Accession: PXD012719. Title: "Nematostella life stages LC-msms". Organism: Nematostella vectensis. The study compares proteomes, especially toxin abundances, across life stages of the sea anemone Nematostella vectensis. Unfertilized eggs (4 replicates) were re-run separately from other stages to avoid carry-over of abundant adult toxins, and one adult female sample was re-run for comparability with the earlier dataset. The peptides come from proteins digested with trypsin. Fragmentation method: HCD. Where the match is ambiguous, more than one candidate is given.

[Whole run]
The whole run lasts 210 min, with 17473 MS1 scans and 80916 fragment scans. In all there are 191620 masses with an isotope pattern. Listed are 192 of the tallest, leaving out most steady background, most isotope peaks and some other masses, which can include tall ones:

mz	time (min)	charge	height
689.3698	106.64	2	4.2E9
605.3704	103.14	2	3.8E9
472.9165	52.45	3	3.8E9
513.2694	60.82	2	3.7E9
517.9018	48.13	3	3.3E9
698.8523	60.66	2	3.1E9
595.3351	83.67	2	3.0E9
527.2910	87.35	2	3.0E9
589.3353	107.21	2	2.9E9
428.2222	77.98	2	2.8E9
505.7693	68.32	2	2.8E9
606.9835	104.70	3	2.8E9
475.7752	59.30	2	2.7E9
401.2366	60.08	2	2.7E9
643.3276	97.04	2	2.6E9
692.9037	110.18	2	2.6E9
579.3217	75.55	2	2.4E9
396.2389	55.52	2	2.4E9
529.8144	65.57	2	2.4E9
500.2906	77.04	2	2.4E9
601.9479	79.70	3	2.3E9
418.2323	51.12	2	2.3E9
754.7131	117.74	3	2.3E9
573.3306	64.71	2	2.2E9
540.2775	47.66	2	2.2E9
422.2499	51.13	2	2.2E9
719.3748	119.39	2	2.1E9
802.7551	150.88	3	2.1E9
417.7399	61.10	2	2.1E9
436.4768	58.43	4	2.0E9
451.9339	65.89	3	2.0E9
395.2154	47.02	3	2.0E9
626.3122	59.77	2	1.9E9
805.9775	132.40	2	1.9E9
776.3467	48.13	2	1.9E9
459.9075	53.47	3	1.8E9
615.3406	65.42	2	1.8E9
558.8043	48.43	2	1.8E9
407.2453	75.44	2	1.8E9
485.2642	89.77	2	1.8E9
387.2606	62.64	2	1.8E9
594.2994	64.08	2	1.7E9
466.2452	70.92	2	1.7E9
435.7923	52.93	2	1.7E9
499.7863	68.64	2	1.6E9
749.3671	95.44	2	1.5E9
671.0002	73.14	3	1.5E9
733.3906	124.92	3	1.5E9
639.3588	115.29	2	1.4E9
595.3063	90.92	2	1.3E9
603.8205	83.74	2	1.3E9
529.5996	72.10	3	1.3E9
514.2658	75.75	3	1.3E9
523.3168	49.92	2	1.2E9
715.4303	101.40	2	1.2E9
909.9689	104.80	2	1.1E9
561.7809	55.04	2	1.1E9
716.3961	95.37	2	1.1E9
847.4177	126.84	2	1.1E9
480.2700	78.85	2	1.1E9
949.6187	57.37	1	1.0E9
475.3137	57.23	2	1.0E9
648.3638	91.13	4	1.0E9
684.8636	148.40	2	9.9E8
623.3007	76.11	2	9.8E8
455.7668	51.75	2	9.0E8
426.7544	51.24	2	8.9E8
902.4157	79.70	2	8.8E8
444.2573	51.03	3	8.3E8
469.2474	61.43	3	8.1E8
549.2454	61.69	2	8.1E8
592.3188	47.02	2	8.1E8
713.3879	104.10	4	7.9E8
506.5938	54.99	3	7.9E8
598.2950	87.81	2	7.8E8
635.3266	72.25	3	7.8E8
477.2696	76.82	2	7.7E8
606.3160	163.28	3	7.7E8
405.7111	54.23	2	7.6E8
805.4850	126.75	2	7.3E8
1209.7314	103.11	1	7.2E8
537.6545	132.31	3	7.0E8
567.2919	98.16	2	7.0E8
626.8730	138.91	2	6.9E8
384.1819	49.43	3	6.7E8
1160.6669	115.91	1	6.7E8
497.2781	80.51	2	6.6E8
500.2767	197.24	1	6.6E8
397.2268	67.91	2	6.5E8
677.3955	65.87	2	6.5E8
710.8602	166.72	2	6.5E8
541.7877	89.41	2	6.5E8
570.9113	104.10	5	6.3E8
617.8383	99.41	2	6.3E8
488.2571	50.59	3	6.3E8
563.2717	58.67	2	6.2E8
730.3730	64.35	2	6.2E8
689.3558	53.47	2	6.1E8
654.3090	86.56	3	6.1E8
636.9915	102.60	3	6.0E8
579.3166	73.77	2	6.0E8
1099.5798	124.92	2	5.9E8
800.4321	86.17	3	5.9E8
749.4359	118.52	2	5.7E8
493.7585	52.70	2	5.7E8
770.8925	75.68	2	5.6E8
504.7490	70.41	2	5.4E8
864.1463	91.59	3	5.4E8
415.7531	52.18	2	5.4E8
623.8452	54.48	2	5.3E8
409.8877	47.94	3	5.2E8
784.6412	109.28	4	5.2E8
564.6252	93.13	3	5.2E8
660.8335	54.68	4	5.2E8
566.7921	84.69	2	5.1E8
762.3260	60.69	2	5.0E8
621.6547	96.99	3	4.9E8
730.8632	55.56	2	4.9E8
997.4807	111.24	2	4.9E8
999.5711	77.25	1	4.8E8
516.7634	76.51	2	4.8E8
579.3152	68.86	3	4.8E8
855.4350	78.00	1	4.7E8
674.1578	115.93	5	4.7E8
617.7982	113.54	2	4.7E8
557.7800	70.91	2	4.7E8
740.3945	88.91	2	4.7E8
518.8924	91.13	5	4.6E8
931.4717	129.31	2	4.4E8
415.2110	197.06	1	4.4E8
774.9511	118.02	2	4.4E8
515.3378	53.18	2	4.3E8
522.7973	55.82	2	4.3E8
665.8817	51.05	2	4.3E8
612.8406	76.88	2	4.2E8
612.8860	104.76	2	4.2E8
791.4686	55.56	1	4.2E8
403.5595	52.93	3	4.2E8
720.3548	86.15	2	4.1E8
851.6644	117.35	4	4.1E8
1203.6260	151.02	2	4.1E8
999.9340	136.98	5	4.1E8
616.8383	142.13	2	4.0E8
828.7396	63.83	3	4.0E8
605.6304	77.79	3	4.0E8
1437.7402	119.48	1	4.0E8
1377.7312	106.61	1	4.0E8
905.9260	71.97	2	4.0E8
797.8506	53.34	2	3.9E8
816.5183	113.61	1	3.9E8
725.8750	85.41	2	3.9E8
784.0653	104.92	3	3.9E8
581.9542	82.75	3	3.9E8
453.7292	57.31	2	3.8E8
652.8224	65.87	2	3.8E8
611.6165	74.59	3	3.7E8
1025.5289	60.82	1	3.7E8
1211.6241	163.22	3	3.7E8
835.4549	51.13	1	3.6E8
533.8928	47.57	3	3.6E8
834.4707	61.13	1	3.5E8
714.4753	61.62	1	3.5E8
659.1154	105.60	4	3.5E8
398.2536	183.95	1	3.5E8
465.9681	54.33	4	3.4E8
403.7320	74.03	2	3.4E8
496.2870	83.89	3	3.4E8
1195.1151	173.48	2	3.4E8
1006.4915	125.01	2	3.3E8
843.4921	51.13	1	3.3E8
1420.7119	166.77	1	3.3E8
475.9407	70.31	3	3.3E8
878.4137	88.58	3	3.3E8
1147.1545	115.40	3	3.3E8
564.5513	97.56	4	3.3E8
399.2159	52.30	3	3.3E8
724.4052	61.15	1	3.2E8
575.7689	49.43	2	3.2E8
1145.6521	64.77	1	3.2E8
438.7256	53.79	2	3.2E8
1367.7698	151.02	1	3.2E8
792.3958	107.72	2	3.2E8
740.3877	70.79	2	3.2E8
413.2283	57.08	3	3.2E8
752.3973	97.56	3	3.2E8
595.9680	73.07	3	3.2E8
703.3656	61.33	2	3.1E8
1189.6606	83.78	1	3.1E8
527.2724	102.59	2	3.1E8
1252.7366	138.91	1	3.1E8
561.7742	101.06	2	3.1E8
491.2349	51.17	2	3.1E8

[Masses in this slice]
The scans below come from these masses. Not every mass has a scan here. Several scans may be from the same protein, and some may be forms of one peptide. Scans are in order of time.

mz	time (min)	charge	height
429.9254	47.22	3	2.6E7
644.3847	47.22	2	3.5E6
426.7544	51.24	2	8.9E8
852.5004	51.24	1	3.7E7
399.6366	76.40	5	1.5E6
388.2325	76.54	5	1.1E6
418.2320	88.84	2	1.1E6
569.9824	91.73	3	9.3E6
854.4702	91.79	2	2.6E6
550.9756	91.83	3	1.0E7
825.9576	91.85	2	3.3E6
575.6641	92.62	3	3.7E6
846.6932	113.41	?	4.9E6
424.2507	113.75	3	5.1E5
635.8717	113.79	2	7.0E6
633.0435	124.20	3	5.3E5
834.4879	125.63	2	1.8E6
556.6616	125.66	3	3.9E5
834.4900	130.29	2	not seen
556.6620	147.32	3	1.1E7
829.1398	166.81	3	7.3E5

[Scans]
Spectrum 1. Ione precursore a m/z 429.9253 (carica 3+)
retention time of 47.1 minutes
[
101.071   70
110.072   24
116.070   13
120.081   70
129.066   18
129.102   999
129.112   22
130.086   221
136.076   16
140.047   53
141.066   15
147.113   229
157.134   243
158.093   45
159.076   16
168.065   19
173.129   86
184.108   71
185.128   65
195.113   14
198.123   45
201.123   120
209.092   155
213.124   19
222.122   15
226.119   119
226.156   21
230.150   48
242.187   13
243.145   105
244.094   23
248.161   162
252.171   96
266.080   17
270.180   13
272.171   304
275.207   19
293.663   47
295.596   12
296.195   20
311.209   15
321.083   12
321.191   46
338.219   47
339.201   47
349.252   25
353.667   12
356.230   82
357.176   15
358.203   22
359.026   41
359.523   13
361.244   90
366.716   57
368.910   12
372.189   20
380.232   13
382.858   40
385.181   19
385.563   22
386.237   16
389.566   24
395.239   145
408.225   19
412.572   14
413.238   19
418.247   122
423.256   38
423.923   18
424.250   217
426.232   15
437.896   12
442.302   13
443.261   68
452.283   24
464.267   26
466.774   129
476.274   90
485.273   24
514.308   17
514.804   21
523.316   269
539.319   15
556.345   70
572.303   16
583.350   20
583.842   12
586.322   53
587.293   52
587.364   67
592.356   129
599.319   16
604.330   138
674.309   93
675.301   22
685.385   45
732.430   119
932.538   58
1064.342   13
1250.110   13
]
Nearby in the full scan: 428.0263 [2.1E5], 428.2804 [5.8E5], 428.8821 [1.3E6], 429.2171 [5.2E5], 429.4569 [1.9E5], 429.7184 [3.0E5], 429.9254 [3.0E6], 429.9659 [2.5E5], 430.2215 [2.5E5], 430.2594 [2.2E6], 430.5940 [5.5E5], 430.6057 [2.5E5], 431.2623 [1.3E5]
Ions assigned: y1 at 147.11; y2 at 248.16; y3 at 361.24; y4 at 476.27; y5 at 604.33; y6 at 732.43; y6(2+) at 366.72; y7(2+) at 423.26; y8 at 932.54; y8(2+) at 466.77; y9(2+) at 523.32; y10(2+) at 587.36; b2 at 243.15; b3 at 356.23; b4 at 443.26; b5 at 556.35; b8(2+) at 464.27; y1-H2O at 129.10; y1-NH3 at 130.09; y2-H2O at 230.15; y2-NH3(2+) at 116.07; y5-H2O at 586.32; y5-H2O(2+) at 293.66; y6-NH3(2+) at 358.20; y9-H2O(2+) at 514.31; y9-NH3(2+) at 514.80; b2-NH3 at 226.12; b3-H2O at 338.22; b3-NH3 at 339.20; b4-NH3 at 426.23; b5-NH3 at 539.32; precursor-H2O(3+) at 423.92; precursor-NH3(3+) at 424.25; internal IS-CO at 173.13; internal IS at 201.12; internal KI at 242.19; internal QN[+0.9840] at 244.09; internal QN[+0.9840]I at 357.18; internal KQN[+0.9840] at 372.19; internal KISI at 442.30; internal IKQN[+0.9840] at 485.27; imm(Q) at 101.07
Best match: NKISIKQN[+0.9840]ITK
Probability correct: 0.98
Source protein: Vitellogenin (NEMVEDRAFT_v1g205229, A7S177)

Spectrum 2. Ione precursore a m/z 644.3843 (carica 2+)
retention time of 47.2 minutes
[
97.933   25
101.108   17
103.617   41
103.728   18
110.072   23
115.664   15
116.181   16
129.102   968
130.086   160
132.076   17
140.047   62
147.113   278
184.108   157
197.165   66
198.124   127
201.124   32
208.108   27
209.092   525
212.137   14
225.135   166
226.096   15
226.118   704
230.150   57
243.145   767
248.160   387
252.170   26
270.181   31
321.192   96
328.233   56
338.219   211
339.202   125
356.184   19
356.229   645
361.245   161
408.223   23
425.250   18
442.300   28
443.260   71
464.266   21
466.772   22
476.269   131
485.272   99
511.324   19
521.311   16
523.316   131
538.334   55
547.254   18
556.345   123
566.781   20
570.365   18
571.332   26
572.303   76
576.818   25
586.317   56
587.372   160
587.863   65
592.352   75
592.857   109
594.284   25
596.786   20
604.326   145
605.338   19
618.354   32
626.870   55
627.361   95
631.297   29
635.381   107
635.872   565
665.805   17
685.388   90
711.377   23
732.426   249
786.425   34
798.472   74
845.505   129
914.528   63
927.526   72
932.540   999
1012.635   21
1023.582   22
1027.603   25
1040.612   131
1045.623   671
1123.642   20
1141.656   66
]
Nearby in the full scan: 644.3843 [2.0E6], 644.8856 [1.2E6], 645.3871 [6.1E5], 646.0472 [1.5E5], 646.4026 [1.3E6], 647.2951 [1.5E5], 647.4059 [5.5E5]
Same neutral mass as scan 1, in a different charge state and at about the same time. Shared peaks include that scan's y2, y3, y4, y5, y6, y8, y8(2+) and y9(2+).
Ions assigned: y1 at 147.11; y2 at 248.16; y3 at 361.25; y4 at 476.27; y5 at 604.33; y6 at 732.43; y7 at 845.51; y8 at 932.54; y8(2+) at 466.77; y9 at 1045.62; y9(2+) at 523.32; b2 at 243.15; b3 at 356.23; b4 at 443.26; b5 at 556.35; b8 at 927.53; b8(2+) at 464.27; b9 at 1040.61; b10 at 1141.66; b10(2+) at 571.33; y1-H2O at 129.10; y1-NH3 at 130.09; y2-H2O at 230.15; y5-H2O at 586.32; y8-H2O at 914.53; b2-H2O at 225.14; b2-NH3 at 226.12; b3-H2O at 338.22; b3-NH3 at 339.20; b4-H2O at 425.25; b5-H2O at 538.33; b9-NH3 at 1023.58; b10-H2O at 1123.64; a3 at 328.23; precursor-H2O(2+) at 635.38; precursor-NH3(2+) at 635.87; internal IS at 201.12; internal KISI at 442.30; internal IKQN[+0.9840] at 485.27; imm(K) at 101.11
Best match: NKISIKQN[+0.9840]ITK
Probability correct: 0.95
Source protein: Vitellogenin (NEMVEDRAFT_v1g205229, A7S177)

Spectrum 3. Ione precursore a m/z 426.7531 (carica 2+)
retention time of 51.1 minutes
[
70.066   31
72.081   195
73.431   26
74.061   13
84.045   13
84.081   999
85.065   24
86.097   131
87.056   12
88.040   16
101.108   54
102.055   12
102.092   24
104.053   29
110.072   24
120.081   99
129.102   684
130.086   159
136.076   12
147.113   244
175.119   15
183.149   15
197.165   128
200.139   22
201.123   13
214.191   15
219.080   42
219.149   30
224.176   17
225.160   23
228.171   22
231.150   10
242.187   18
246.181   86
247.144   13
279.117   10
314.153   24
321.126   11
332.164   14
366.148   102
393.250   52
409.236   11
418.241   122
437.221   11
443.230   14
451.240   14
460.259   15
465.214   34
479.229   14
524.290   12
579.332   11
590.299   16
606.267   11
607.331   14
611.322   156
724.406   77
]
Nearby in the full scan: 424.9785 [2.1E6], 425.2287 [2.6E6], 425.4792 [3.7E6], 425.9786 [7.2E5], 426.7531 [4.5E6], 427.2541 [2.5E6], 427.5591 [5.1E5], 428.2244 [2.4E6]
Ions assigned: y1 at 147.11; y2 at 246.18; y3 at 393.25; y4 at 524.29; y5 at 611.32; y6 at 724.41; b2 at 242.19; b4 at 460.26; b5 at 607.33; y1-H2O at 129.10; y1-NH3 at 130.09; y2-H2O at 228.17; b2-H2O at 224.18; b2-NH3 at 225.16; b4-NH3 at 443.23; b5-NH3 at 590.30; a1 at 101.11; a2 at 214.19; a5 at 579.33; precursor-NH3(2+) at 418.24; internal ISM-H2O at 314.15; internal ISM at 332.16; internal SMF at 366.15; internal SMFV at 465.21; internal ISMF at 479.23; imm(V) at 72.08; imm(K-NH3) at 84.08; imm(L/I) at 86.10; imm(M) at 104.05; imm(F) at 120.08
Best match: KISMFVK
Probability correct: 0.99
Source protein: Vitellogenin (NEMVEDRAFT_v1g205229, A7S177)

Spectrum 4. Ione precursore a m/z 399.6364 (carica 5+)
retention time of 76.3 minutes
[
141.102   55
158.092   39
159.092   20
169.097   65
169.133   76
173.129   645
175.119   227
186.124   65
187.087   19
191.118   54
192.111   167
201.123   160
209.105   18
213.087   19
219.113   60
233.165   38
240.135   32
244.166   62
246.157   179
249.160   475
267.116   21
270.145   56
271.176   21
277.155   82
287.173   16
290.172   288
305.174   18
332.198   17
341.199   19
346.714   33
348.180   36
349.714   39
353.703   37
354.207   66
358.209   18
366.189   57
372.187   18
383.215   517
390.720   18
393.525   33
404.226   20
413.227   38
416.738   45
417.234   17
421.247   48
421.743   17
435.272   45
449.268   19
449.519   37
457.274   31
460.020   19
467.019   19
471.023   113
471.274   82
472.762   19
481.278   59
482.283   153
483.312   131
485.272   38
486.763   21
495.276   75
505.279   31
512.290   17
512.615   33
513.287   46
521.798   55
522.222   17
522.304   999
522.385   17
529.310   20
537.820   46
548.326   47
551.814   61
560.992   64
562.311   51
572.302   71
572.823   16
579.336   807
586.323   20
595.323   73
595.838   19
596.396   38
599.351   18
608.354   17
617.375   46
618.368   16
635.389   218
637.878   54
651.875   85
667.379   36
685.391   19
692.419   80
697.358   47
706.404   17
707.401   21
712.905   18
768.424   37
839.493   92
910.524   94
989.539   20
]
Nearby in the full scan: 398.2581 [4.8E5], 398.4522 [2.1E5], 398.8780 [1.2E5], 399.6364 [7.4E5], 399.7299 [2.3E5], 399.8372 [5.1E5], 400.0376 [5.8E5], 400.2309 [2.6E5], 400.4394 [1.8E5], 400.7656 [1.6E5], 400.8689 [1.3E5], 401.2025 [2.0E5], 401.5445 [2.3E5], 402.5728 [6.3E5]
Ions assigned: y1 at 175.12; y2 at 246.16; y3 at 383.22; y3(2+) at 192.11; y4 at 482.28; y5 at 579.34; y5(2+) at 290.17; y6 at 692.42; y6(2+) at 346.71; y7 at 839.49; y8 at 910.52; y12(2+) at 712.91; y14(3+) at 560.99; b2 at 201.12; b11(2+) at 651.88; y1-NH3 at 158.09; y3-NH3 at 366.19; y5-NH3 at 562.31; y13-NH3(2+) at 768.42; b6-NH3 at 667.38; a2 at 173.13; internal AF-CO at 191.12; internal HA at 209.11; internal AF at 219.11; internal AFL at 332.20; internal SIKQ at 457.27
Best match: ISIKQNITK[+58.0055]AFLPVHAR
Probability correct: 0.70
Source protein: Vitellogenin (NEMVEDRAFT_v1g205229, A7S177), if the peptide is right

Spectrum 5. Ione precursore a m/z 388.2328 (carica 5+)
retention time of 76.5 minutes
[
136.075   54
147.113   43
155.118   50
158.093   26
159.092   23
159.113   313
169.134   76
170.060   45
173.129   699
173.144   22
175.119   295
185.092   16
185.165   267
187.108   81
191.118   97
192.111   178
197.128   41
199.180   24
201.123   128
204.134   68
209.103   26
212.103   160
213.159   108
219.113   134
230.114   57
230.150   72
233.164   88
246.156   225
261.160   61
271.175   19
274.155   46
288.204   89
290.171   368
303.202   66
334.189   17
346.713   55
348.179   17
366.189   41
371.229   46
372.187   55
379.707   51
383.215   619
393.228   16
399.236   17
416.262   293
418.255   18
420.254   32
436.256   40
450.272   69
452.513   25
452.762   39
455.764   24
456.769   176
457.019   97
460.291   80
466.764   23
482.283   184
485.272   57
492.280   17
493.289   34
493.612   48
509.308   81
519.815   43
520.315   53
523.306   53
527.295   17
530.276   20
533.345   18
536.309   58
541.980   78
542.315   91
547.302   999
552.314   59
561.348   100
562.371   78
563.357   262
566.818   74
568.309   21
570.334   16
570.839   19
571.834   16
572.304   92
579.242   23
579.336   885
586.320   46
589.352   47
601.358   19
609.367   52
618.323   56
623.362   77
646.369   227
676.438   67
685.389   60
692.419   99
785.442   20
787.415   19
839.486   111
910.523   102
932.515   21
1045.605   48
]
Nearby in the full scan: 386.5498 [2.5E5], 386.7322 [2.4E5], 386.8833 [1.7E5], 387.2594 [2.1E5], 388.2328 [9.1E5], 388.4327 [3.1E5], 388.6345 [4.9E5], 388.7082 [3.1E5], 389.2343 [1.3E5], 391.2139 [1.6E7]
Ions assigned: y1 at 175.12; y2 at 246.16; y3 at 383.22; y3(2+) at 192.11; y4 at 482.28; y5 at 579.34; y5(2+) at 290.17; y6 at 692.42; y6(2+) at 346.71; y7 at 839.49; y8 at 910.52; y8(2+) at 455.76; y9(2+) at 519.82; y10(2+) at 570.33; y11(3+) at 418.26; y14(3+) at 541.98; b2 at 201.12; b6 at 685.39; b11(2+) at 623.36; y1-NH3 at 158.09; y3-NH3 at 366.19; b6-H2O(2+) at 334.19; a2 at 173.13; internal PV-CO at 169.13; internal AF-CO at 191.12; internal PV at 197.13; internal HA at 209.10; internal AF at 219.11; internal TK at 230.15; internal FL-CO at 233.16; internal FL at 261.16; internal KQN[+0.9840] at 372.19; internal KAFL at 460.29; internal IKQN[+0.9840] at 485.27; y9(2+) isotope at 520.32; y14(3+) isotope at 542.32; y10(2+) isotope at 570.84
Best match: ISIKQN[+0.9840]ITKAFLPVHAR
Probability correct: 0.60
Could also be: ISIKQ[+0.9840]NITKAFLPVHAR, 0.35
The doubt is over which residue is modified.
Source protein: Vitellogenin (NEMVEDRAFT_v1g205229, A7S177)

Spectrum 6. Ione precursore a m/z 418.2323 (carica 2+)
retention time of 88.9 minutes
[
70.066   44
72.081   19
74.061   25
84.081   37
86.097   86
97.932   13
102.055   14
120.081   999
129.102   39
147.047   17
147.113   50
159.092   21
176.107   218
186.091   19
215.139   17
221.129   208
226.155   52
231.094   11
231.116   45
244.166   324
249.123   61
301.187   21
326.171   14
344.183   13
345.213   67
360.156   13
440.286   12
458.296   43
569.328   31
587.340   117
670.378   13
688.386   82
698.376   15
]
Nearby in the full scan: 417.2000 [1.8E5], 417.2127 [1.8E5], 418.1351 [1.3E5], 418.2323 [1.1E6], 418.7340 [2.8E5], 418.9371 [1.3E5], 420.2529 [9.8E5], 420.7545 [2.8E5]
Ions assigned: y1 at 147.11; y2 at 244.17; y3 at 345.21; y4 at 458.30; y5 at 587.34; y6 at 688.39; b2 at 249.12; y1-H2O at 129.10; y2-H2O at 226.16; y4-H2O at 440.29; y5-H2O at 569.33; y6-H2O at 670.38; b2-H2O at 231.12; b3-H2O at 360.16; a2 at 221.13; internal IT at 215.14; internal TEI-H2O at 326.17; internal TEI at 344.18; imm(P) at 70.07; imm(T) at 74.06; imm(K-NH3) at 84.08; imm(L/I) at 86.10; imm(E) at 102.06; imm(F) at 120.08
Best match: FTEITPK
Probability correct: 0.99
Source protein: Vitellogenin (NEMVEDRAFT_v1g205229, A7S177)

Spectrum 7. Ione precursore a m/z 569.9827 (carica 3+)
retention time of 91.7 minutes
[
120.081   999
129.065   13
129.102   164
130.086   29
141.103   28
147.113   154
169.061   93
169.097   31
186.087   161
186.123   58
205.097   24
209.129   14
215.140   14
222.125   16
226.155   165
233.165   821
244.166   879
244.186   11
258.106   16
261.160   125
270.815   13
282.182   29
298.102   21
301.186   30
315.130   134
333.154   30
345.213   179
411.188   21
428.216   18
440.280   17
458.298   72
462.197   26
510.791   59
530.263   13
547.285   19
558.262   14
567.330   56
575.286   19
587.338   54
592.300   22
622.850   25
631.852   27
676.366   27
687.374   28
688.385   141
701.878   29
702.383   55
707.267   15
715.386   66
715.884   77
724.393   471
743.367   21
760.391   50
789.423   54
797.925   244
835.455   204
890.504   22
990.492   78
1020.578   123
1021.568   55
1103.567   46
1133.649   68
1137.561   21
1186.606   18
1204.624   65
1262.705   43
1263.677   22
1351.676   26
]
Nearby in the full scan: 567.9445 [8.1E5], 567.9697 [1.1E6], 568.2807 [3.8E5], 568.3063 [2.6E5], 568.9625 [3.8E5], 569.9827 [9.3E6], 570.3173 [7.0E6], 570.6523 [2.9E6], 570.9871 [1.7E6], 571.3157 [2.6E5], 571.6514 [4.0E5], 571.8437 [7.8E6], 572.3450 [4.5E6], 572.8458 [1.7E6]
Against scan 6, this peptide measures about 872.48 Da heavier. Shared peaks include that scan's y1, y2, y3, y4, y5 and y6.
Ions assigned: y1 at 147.11; y2 at 244.17; y3 at 345.21; y4 at 458.30; y5 at 587.34; y6 at 688.39; y7 at 835.46; y8 at 1020.58; y8(2+) at 510.79; y9 at 1133.65; y9(2+) at 567.33; y10 at 1262.71; y10(2+) at 631.85; y12(2+) at 724.39; y13(2+) at 797.93; b2 at 261.16; b5 at 575.29; y1-H2O at 129.10; y1-NH3 at 130.09; y2-H2O at 226.16; y4-H2O at 440.28; y10-H2O(2+) at 622.85; y11-NH3(2+) at 687.37; y12-H2O(2+) at 715.39; y12-NH3(2+) at 715.88; y13-NH3(2+) at 789.42; b5-NH3 at 558.26; a2 at 233.17; a5 at 547.29; internal GQ at 186.09; internal FG at 205.10; internal IT at 215.14; internal GQE at 315.13; internal FGQ at 333.15; internal GQEL at 428.22; internal FGQE at 462.20; imm(F) at 120.08
Best match: LFGQELK[+57.0215]FTEITPK
Probability correct: 0.90
Source protein: Vitellogenin (NEMVEDRAFT_v1g205229, A7S177)

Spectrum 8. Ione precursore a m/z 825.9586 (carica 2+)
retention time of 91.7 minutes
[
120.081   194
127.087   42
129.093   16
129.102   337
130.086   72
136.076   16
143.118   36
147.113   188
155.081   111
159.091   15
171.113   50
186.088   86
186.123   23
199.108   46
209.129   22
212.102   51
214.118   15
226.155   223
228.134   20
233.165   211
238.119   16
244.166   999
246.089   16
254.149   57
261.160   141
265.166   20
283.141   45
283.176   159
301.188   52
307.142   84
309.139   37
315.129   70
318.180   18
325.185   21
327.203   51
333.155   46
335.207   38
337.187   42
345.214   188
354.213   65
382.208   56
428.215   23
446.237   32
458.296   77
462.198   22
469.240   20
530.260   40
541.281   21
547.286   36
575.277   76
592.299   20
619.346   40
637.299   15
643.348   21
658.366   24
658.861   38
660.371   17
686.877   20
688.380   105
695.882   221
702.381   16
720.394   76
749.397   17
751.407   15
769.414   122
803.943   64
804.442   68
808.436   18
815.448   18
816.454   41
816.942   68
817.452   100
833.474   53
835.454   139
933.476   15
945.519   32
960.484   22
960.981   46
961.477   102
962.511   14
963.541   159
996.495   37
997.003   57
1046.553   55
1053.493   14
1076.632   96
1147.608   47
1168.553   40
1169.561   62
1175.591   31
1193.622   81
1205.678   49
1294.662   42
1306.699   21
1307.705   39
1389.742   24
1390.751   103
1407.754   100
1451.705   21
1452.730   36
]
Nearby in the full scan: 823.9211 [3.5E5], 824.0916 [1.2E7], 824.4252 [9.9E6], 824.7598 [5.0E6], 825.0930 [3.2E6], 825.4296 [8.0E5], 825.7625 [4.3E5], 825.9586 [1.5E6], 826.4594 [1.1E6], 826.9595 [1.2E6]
Compared with scan 7, the neutral mass is about 57.02 Da lighter. Recurring here: that scan's b2, b5, y1, y2, y3, y4 and y7. Shifted by that mass, divided by the ion's charge: that scan's y9 to 1076.63, y10 to 1205.68, y12(2+) to 695.88, y13(2+) to 769.41.
Ions assigned: y1 at 147.11; y2 at 244.17; y3 at 345.21; y4 at 458.30; y7 at 835.45; y9 at 1076.63; y10 at 1205.68; y12 at 1390.75; y12(2+) at 695.88; y13(2+) at 769.41; b2 at 261.16; b3 at 318.18; b4 at 446.24; b5 at 575.28; b7 at 816.45; b8 at 963.54; b10 at 1193.62; b11 at 1306.70; b12 at 1407.75; y1-H2O at 129.10; y1-NH3 at 130.09; y2-H2O at 226.16; y3-H2O at 327.20; y11-H2O(2+) at 658.37; y11-NH3(2+) at 658.86; y12-H2O(2+) at 686.88; b8-H2O at 945.52; b9-H2O at 1046.55; b10-H2O at 1175.59; b12-H2O at 1389.74; a2 at 233.17; a5 at 547.29; precursor-H2O(2+) at 816.94; precursor-NH3(2+) at 817.45; internal TP-CO at 171.11; internal GQ at 186.09; internal TP at 199.11; internal GQE at 315.13; internal FGQ at 333.16; internal GQEL at 428.22; internal FGQE at 462.20; imm(F) at 120.08
Best match: LFGQELKFTEITPK
Probability correct: 0.99
Source protein: Vitellogenin (NEMVEDRAFT_v1g205229, A7S177)

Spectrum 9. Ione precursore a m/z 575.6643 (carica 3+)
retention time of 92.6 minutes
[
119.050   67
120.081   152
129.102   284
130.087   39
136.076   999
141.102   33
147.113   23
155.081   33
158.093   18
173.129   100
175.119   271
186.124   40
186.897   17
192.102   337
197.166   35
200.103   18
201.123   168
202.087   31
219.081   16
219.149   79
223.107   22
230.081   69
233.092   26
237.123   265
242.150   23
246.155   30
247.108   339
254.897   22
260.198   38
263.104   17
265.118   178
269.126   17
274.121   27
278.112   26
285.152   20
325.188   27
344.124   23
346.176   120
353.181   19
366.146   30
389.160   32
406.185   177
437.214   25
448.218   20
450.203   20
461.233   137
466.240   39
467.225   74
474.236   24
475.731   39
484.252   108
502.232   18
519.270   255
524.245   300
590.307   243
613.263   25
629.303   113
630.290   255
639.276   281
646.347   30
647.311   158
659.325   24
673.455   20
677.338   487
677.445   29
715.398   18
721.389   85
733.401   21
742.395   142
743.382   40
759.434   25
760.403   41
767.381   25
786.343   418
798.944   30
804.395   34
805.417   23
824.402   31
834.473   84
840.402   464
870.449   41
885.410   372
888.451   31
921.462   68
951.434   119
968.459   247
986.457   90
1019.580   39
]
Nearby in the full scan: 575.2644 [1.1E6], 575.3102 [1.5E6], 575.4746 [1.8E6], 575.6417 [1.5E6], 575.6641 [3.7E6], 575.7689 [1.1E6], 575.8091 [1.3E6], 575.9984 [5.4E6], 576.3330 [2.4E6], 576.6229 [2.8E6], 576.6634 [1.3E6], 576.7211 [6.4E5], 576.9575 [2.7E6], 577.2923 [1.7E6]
Ions assigned: y1 at 147.11; y2 at 260.20; y6 at 721.39; y7 at 834.47; y8 at 1019.58; y12(2+) at 742.40; y13(2+) at 798.94; b12(2+) at 733.40; y1-H2O at 129.10; y1-NH3 at 130.09; b5-NH3 at 590.31; imm(F) at 120.08
Best match: KISMFVK[+57.0215]LFGQELK
Probability correct: 0.35
Source protein: Vitellogenin (NEMVEDRAFT_v1g205229, A7S177), if the peptide is right

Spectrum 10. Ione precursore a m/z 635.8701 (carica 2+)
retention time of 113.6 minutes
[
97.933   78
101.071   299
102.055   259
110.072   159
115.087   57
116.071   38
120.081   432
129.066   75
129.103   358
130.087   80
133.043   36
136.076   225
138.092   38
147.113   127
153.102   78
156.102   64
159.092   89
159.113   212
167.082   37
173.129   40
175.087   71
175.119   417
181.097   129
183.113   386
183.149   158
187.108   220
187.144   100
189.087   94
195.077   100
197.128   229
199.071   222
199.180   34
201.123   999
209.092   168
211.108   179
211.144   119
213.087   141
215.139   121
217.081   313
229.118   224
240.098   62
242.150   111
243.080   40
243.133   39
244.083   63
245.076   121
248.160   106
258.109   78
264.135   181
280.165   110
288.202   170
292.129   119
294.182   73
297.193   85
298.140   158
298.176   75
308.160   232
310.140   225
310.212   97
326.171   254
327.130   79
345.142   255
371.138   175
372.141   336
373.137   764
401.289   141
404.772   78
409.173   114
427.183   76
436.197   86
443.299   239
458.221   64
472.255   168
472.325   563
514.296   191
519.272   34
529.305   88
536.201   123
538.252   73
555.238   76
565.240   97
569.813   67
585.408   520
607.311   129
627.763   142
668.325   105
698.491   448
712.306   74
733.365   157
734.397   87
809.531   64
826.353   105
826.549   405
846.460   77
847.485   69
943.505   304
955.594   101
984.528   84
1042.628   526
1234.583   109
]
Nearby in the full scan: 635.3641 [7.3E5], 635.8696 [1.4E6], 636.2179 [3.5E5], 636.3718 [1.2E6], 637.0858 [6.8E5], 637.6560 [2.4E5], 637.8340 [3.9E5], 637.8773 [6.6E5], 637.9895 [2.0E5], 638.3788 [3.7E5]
Ions assigned: y1 at 175.12; y2 at 288.20; y3 at 401.29; y4 at 472.33; y5 at 585.41; y6 at 698.49; y7 at 826.55; y8 at 955.59; y9 at 1042.63; b2 at 229.12; y7-NH3 at 809.53; b2-H2O at 211.11; b3-H2O at 298.14; b4-H2O at 427.18; b5-H2O at 555.24; b6-H2O at 668.33; a1 at 102.06; a2 at 201.12; internal SEQ-H2O at 327.13; internal SEQ at 345.14; internal SEQL at 458.22; imm(Q) at 101.07
Best match: EVSEQLIALLR
Probability correct: 0.99
Source protein: Vitellogenin (NEMVEDRAFT_v1g205229, A7S177)

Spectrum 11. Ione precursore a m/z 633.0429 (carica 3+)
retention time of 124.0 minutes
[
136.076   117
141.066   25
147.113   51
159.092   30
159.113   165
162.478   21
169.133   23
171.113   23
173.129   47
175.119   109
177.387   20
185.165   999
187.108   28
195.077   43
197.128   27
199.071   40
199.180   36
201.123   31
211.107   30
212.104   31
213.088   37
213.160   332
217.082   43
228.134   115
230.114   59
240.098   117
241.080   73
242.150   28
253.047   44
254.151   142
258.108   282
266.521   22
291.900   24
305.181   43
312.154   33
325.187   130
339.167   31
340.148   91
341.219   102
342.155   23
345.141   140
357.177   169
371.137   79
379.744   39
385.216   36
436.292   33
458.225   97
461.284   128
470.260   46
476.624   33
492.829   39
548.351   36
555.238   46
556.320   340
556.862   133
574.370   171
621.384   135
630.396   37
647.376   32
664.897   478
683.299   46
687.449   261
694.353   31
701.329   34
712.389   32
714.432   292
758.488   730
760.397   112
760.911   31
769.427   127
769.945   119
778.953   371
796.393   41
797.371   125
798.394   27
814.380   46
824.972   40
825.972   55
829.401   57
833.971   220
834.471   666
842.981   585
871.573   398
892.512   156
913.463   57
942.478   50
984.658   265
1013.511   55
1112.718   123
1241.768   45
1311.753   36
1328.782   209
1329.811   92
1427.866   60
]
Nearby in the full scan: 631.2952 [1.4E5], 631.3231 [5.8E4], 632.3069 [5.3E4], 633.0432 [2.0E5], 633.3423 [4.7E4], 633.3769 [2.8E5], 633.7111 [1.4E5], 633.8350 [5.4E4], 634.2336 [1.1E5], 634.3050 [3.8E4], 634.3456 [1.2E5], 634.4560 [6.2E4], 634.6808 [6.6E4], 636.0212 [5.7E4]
Ions assigned: y1 at 147.11; y3 at 305.18; y4 at 461.28; y5 at 574.37; y6 at 687.45; y7 at 758.49; y7(2+) at 379.74; y8 at 871.57; y8(2+) at 436.29; y9 at 984.66; y9(2+) at 492.83; y10 at 1112.72; y10(2+) at 556.86; y11 at 1241.77; y11(2+) at 621.38; y12 at 1328.78; y12(2+) at 664.90; y13 at 1427.87; y13(2+) at 714.43; y14(2+) at 778.95; y15(2+) at 842.98; y16(2+) at 892.51; b2 at 213.16; b3 at 341.22; b4 at 470.26; b8 at 913.46; y10-NH3(2+) at 548.35; y12-NH3 at 1311.75; y14-H2O(2+) at 769.95; y15-H2O(2+) at 833.97; y15-NH3(2+) at 834.47; a2 at 185.17; internal VS-CO at 159.11; internal VS at 187.11; internal SE-H2O at 199.07; internal SE at 217.08; internal VQ at 228.13; internal QE-CO at 230.11; internal QE-H2O at 240.10; internal QL at 242.15; internal QE at 258.11; internal VQE-H2O at 339.17; internal SEQ at 345.14; internal VQE at 357.18; internal SEQL at 458.23
Best match: IVQEVSEQLIALLRGTK
Probability correct: 0.99
Source protein: Vitellogenin (NEMVEDRAFT_v1g205229, A7S177)

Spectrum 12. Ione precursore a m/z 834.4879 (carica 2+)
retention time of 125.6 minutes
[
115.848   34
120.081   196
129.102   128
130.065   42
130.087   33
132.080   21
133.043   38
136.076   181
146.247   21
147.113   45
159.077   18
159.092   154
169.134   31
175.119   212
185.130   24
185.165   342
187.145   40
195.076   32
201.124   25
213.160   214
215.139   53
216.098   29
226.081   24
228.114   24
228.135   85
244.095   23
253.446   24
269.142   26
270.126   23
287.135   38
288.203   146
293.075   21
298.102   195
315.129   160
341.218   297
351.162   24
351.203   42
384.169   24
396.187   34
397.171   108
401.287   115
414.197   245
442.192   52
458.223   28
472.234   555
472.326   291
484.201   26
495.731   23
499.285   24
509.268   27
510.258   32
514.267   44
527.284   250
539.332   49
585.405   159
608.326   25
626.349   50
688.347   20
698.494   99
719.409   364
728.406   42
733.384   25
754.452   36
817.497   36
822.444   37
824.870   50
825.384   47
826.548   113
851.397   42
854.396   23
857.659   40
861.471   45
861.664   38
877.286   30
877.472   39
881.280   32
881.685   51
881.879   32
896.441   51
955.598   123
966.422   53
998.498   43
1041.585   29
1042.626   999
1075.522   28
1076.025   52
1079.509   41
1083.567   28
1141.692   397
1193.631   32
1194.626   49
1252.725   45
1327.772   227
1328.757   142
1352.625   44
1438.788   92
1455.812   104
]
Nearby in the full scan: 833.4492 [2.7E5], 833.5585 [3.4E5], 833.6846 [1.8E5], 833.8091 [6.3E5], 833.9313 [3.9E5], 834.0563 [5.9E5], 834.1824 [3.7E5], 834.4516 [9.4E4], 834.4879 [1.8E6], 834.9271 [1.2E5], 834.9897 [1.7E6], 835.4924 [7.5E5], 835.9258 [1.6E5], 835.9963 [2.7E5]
Compared with scan 11, the neutral mass is about 229.15 Da lighter. The peaks in common include that scan's b2 and b3. Moved by the same mass, divided by the ion's charge: that scan's y15(2+) to 728.41 (y12(2+) here).
Ions assigned: y1 at 175.12; y2 at 288.20; y3 at 401.29; y4 at 472.33; y5 at 585.41; y6 at 698.49; y7 at 826.55; y8 at 955.60; y9 at 1042.63; y10 at 1141.69; y11 at 1327.77; y12 at 1455.81; y12(2+) at 728.41; b2 at 213.16; b3 at 341.22; b4 at 527.28; b5 at 626.35; b9 at 1083.57; y12-NH3 at 1438.79; y12-H2O(2+) at 719.41; b4-H2O at 509.27; b4-NH3 at 510.26; a2 at 185.17; a4 at 499.29; internal IA at 185.13; internal VQ at 228.14; internal QE[+57.0215]-CO at 287.14; internal QE[+57.0215] at 315.13; internal VQE[+57.0215]-H2O at 396.19; internal VQE[+57.0215] at 414.20; internal SEQL at 458.22
Best match: IVQE[+57.0215]VSEQLIALLR
Probability correct: 0.90
Source protein: Vitellogenin (NEMVEDRAFT_v1g205229, A7S177)

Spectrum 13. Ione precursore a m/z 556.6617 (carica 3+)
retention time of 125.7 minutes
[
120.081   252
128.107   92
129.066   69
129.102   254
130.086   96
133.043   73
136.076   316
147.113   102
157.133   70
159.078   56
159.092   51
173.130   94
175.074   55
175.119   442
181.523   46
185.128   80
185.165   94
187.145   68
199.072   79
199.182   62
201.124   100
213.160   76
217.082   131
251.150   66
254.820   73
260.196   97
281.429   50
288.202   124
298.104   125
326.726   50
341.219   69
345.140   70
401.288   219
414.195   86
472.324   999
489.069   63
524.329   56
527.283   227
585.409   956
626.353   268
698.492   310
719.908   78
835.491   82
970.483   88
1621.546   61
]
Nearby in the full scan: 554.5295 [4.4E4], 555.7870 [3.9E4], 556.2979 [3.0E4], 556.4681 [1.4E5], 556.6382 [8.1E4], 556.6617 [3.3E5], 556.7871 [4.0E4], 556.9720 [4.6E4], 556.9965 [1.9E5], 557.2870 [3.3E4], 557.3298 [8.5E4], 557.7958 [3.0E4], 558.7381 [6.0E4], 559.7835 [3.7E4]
The same neutral mass as scan 12, in a different charge state and at about the same time. Shared peaks include scan 12's b4, b5, y1, y2, y3, y4, y5 and y6.
Ions assigned: y1 at 175.12; y2 at 288.20; y3 at 401.29; y4 at 472.32; y5 at 585.41; y6 at 698.49; b2 at 213.16; b3 at 341.22; b4 at 527.28; b5 at 626.35; b8 at 970.48; a2 at 185.17; internal IA-CO at 157.13; internal IA at 185.13; internal SE-H2O at 199.07; internal SE at 217.08; internal SEQ at 345.14
Best match: IVQE[+57.0215]VSEQLIALLR
Probability correct: 0.85
Could also be: [+57.0215]-IVQEVSEQLIALLR, 0.05
The doubt is over which residue is modified.
Source protein: Vitellogenin (NEMVEDRAFT_v1g205229, A7S177)

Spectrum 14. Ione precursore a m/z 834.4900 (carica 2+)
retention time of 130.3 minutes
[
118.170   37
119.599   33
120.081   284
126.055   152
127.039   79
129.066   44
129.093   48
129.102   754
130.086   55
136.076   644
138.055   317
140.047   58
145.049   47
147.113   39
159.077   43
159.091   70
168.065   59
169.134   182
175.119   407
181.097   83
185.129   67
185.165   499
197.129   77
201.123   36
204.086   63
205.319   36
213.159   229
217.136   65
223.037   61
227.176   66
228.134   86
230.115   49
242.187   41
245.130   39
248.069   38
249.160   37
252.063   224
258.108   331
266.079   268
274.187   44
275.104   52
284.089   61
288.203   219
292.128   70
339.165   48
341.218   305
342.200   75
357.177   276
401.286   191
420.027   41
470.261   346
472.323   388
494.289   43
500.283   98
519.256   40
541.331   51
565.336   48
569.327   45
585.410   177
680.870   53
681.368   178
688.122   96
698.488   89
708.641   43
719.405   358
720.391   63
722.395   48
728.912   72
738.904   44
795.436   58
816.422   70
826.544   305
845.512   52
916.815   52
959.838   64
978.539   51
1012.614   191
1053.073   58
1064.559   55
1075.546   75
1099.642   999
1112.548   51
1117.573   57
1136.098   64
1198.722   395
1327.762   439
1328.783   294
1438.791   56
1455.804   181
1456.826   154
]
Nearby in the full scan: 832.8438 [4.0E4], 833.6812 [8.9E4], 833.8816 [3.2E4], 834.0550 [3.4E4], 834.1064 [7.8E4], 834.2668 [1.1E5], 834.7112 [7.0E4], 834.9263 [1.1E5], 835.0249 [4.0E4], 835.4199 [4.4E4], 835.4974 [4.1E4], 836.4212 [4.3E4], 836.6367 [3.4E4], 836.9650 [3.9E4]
Same neutral mass as scan 13, in a different charge state, but 5 min later. A modification may sit on another residue here, which would move the fragments between the two sites. The peaks in common include that scan's b2, b3, y1, y2, y3, y4, y5 and y6.
Ions assigned: y1 at 175.12; y2 at 288.20; y3 at 401.29; y4 at 472.32; y5 at 585.41; y6 at 698.49; y7 at 826.54; y8 at 1012.61; y9 at 1099.64; y10 at 1198.72; y11 at 1327.76; y12 at 1455.80; b2 at 213.16; b3 at 341.22; b4 at 470.26; b5 at 569.33; y9-H2O(2+) at 541.33; y12-NH3 at 1438.79; y12-H2O(2+) at 719.41; a2 at 185.17; internal IA at 185.13; internal LI at 227.18; internal VQ at 228.13; internal QE-CO at 230.12; internal QE at 258.11; internal VQE-H2O at 339.17; internal VQE at 357.18
Best match: IVQEVSE[+57.0215]QLIALLR
Probability correct: 0.90
Source protein: Vitellogenin (NEMVEDRAFT_v1g205229, A7S177)

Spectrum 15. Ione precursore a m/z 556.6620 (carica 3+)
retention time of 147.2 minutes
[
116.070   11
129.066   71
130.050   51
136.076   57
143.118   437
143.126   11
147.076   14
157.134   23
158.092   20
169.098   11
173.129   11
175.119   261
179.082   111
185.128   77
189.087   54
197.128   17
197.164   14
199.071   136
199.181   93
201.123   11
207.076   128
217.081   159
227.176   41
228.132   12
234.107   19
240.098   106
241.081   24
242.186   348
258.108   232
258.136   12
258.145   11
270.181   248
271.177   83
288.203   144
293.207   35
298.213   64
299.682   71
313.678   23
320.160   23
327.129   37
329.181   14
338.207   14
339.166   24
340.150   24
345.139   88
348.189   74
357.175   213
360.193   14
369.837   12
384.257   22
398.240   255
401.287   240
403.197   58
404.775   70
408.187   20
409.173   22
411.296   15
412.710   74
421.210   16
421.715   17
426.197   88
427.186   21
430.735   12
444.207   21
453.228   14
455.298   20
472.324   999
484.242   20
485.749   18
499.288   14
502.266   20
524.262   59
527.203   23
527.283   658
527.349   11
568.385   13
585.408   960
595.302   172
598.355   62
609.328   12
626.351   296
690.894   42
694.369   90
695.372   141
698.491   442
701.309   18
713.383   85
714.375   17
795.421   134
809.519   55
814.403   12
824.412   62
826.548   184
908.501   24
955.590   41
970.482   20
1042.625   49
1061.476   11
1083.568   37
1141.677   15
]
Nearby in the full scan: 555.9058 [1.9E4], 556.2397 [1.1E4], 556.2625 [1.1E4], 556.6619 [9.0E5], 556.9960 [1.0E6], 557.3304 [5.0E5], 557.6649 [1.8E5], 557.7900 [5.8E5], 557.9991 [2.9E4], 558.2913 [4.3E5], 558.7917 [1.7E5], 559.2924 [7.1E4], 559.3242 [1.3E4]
Same precursor as scan 13, but 22 min later. A modification may sit on another residue here, which would move the fragments between the two sites. Recurring here: scan 13's b5, b8, y1, y2, y3, y4, y5 and y6.
Ions assigned: y1 at 175.12; y2 at 288.20; y3 at 401.29; y4 at 472.32; y5 at 585.41; y5(2+) at 293.21; y6 at 698.49; y7 at 826.55; y8 at 955.59; y9 at 1042.63; b2 at 270.18; b3 at 398.24; b4 at 527.28; b5 at 626.35; b6 at 713.38; b8 at 970.48; b9 at 1083.57; y1-NH3 at 158.09; y2-NH3 at 271.18; y3-NH3 at 384.26; y4-NH3 at 455.30; y5-NH3 at 568.39; y7-NH3 at 809.52; y12-H2O(2+) at 690.89; b5-NH3 at 609.33; b6-H2O at 695.37; b7-H2O at 824.41; a1 at 143.12; a2 at 242.19; a4 at 499.29; a5 at 598.36; internal IA-CO at 157.13; internal IA at 185.13; internal SE-CO at 189.09; internal SE-H2O at 199.07; internal LI-CO at 199.18; internal SE at 217.08; internal LI at 227.18; internal VQ at 228.13; internal QE-H2O at 240.10; internal QE at 258.11; internal LIA at 298.21; internal SEQ-H2O at 327.13; internal VQE-H2O at 339.17; internal SEQ at 345.14; internal VQE at 357.18; internal LIAL at 411.30; internal QEVS at 444.21
Best match: [+57.0215]-IVQEVSEQLIALLR
Probability correct: 0.75
Source protein: Vitellogenin (NEMVEDRAFT_v1g205229, A7S177), if the peptide is right

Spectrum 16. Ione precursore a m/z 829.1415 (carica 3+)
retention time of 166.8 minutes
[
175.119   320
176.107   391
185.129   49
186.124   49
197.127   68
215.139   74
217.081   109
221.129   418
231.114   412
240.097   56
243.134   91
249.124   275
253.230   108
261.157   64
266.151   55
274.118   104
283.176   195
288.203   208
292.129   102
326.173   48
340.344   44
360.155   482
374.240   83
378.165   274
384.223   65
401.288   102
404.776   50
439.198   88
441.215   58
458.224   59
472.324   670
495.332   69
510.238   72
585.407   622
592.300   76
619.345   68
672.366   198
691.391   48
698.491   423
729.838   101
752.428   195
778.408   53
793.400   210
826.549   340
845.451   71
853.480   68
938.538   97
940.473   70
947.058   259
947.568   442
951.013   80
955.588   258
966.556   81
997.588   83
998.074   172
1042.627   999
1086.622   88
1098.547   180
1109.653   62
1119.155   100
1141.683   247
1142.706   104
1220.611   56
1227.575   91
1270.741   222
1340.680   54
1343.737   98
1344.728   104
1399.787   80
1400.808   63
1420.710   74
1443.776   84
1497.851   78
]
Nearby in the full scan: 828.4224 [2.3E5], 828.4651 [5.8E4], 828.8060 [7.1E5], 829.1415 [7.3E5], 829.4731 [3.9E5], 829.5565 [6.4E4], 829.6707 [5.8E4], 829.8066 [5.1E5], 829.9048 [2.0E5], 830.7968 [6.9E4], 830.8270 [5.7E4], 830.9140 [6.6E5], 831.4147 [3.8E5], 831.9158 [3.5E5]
Ions assigned: y1 at 175.12; y2 at 288.20; y3 at 401.29; y4 at 472.32; y5 at 585.41; y6 at 698.49; y7 at 826.55; y8 at 955.59; y9 at 1042.63; y10 at 1141.68; y11 at 1270.74; y13 at 1497.85; y16(2+) at 947.57; y17(2+) at 998.07; y19(2+) at 1119.16; b2 at 249.12; b3 at 378.17; b5 at 592.30; b11 at 1344.73; b12 at 1443.78; b16(2+) at 951.01; y12-NH3(2+) at 691.39; y16-H2O(2+) at 938.54; b2-H2O at 231.11; b3-H2O at 360.16; a2 at 221.13; internal IA at 185.13; internal IT-H2O at 197.13; internal IT at 215.14; internal SE at 217.08; internal EI at 243.13; internal SEQL at 458.22
Best match: FTEITPK[+58.0055]IVQEVSEQLIALLR
Probability correct: 0.35
Source protein: Vitellogenin (NEMVEDRAFT_v1g205229, A7S177), if the peptide is right

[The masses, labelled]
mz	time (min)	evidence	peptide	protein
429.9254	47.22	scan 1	NKISIKQN[+0.9840]ITK	Vitellogenin (A7S177)
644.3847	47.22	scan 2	NKISIKQN[+0.9840]ITK	Vitellogenin (A7S177)
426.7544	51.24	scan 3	KISMFVK	Vitellogenin (A7S177)
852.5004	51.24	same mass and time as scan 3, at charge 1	KISMFVK	Vitellogenin (A7S177)
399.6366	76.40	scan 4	ISIKQNITK[+58.0055]AFLPVHAR (uncertain)	Vitellogenin (A7S177), if the peptide is right
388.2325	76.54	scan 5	ISIKQN[+0.9840]ITKAFLPVHAR (site uncertain)	Vitellogenin (A7S177)
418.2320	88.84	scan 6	FTEITPK	Vitellogenin (A7S177)
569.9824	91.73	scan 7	LFGQELK[+57.0215]FTEITPK	Vitellogenin (A7S177)
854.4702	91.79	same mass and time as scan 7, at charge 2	LFGQELK[+57.0215]FTEITPK	Vitellogenin (A7S177)
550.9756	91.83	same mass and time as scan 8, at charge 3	LFGQELKFTEITPK	Vitellogenin (A7S177)
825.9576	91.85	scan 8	LFGQELKFTEITPK	Vitellogenin (A7S177)
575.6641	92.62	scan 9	KISMFVK[+57.0215]LFGQELK (only a guess)	Vitellogenin (A7S177), if the peptide is right
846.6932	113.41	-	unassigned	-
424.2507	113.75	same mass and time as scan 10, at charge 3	EVSEQLIALLR	Vitellogenin (A7S177)
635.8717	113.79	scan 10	EVSEQLIALLR	Vitellogenin (A7S177)
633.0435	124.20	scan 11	IVQEVSEQLIALLRGTK	Vitellogenin (A7S177)
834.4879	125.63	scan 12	IVQE[+57.0215]VSEQLIALLR	Vitellogenin (A7S177)
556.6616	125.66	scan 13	IVQE[+57.0215]VSEQLIALLR (site uncertain)	Vitellogenin (A7S177)
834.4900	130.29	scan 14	IVQEVSE[+57.0215]QLIALLR	Vitellogenin (A7S177)
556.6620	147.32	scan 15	[+57.0215]-IVQEVSEQLIALLR (uncertain)	Vitellogenin (A7S177), if the peptide is right
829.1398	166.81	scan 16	FTEITPK[+58.0055]IVQEVSEQLIALLR (only a guess)	Vitellogenin (A7S177), if the peptide is right

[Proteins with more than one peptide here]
- Scans 1, 2, 3, 5, 6, 7, 8, 10, 11, 12, 13 and 14: 8 peptides of Vitellogenin (NEMVEDRAFT_v1g205229, A7S177). These scans cover residues 838-875 and 890-908 of its 1488 residues. Scans 4, 9, 15 and 16 may belong here too.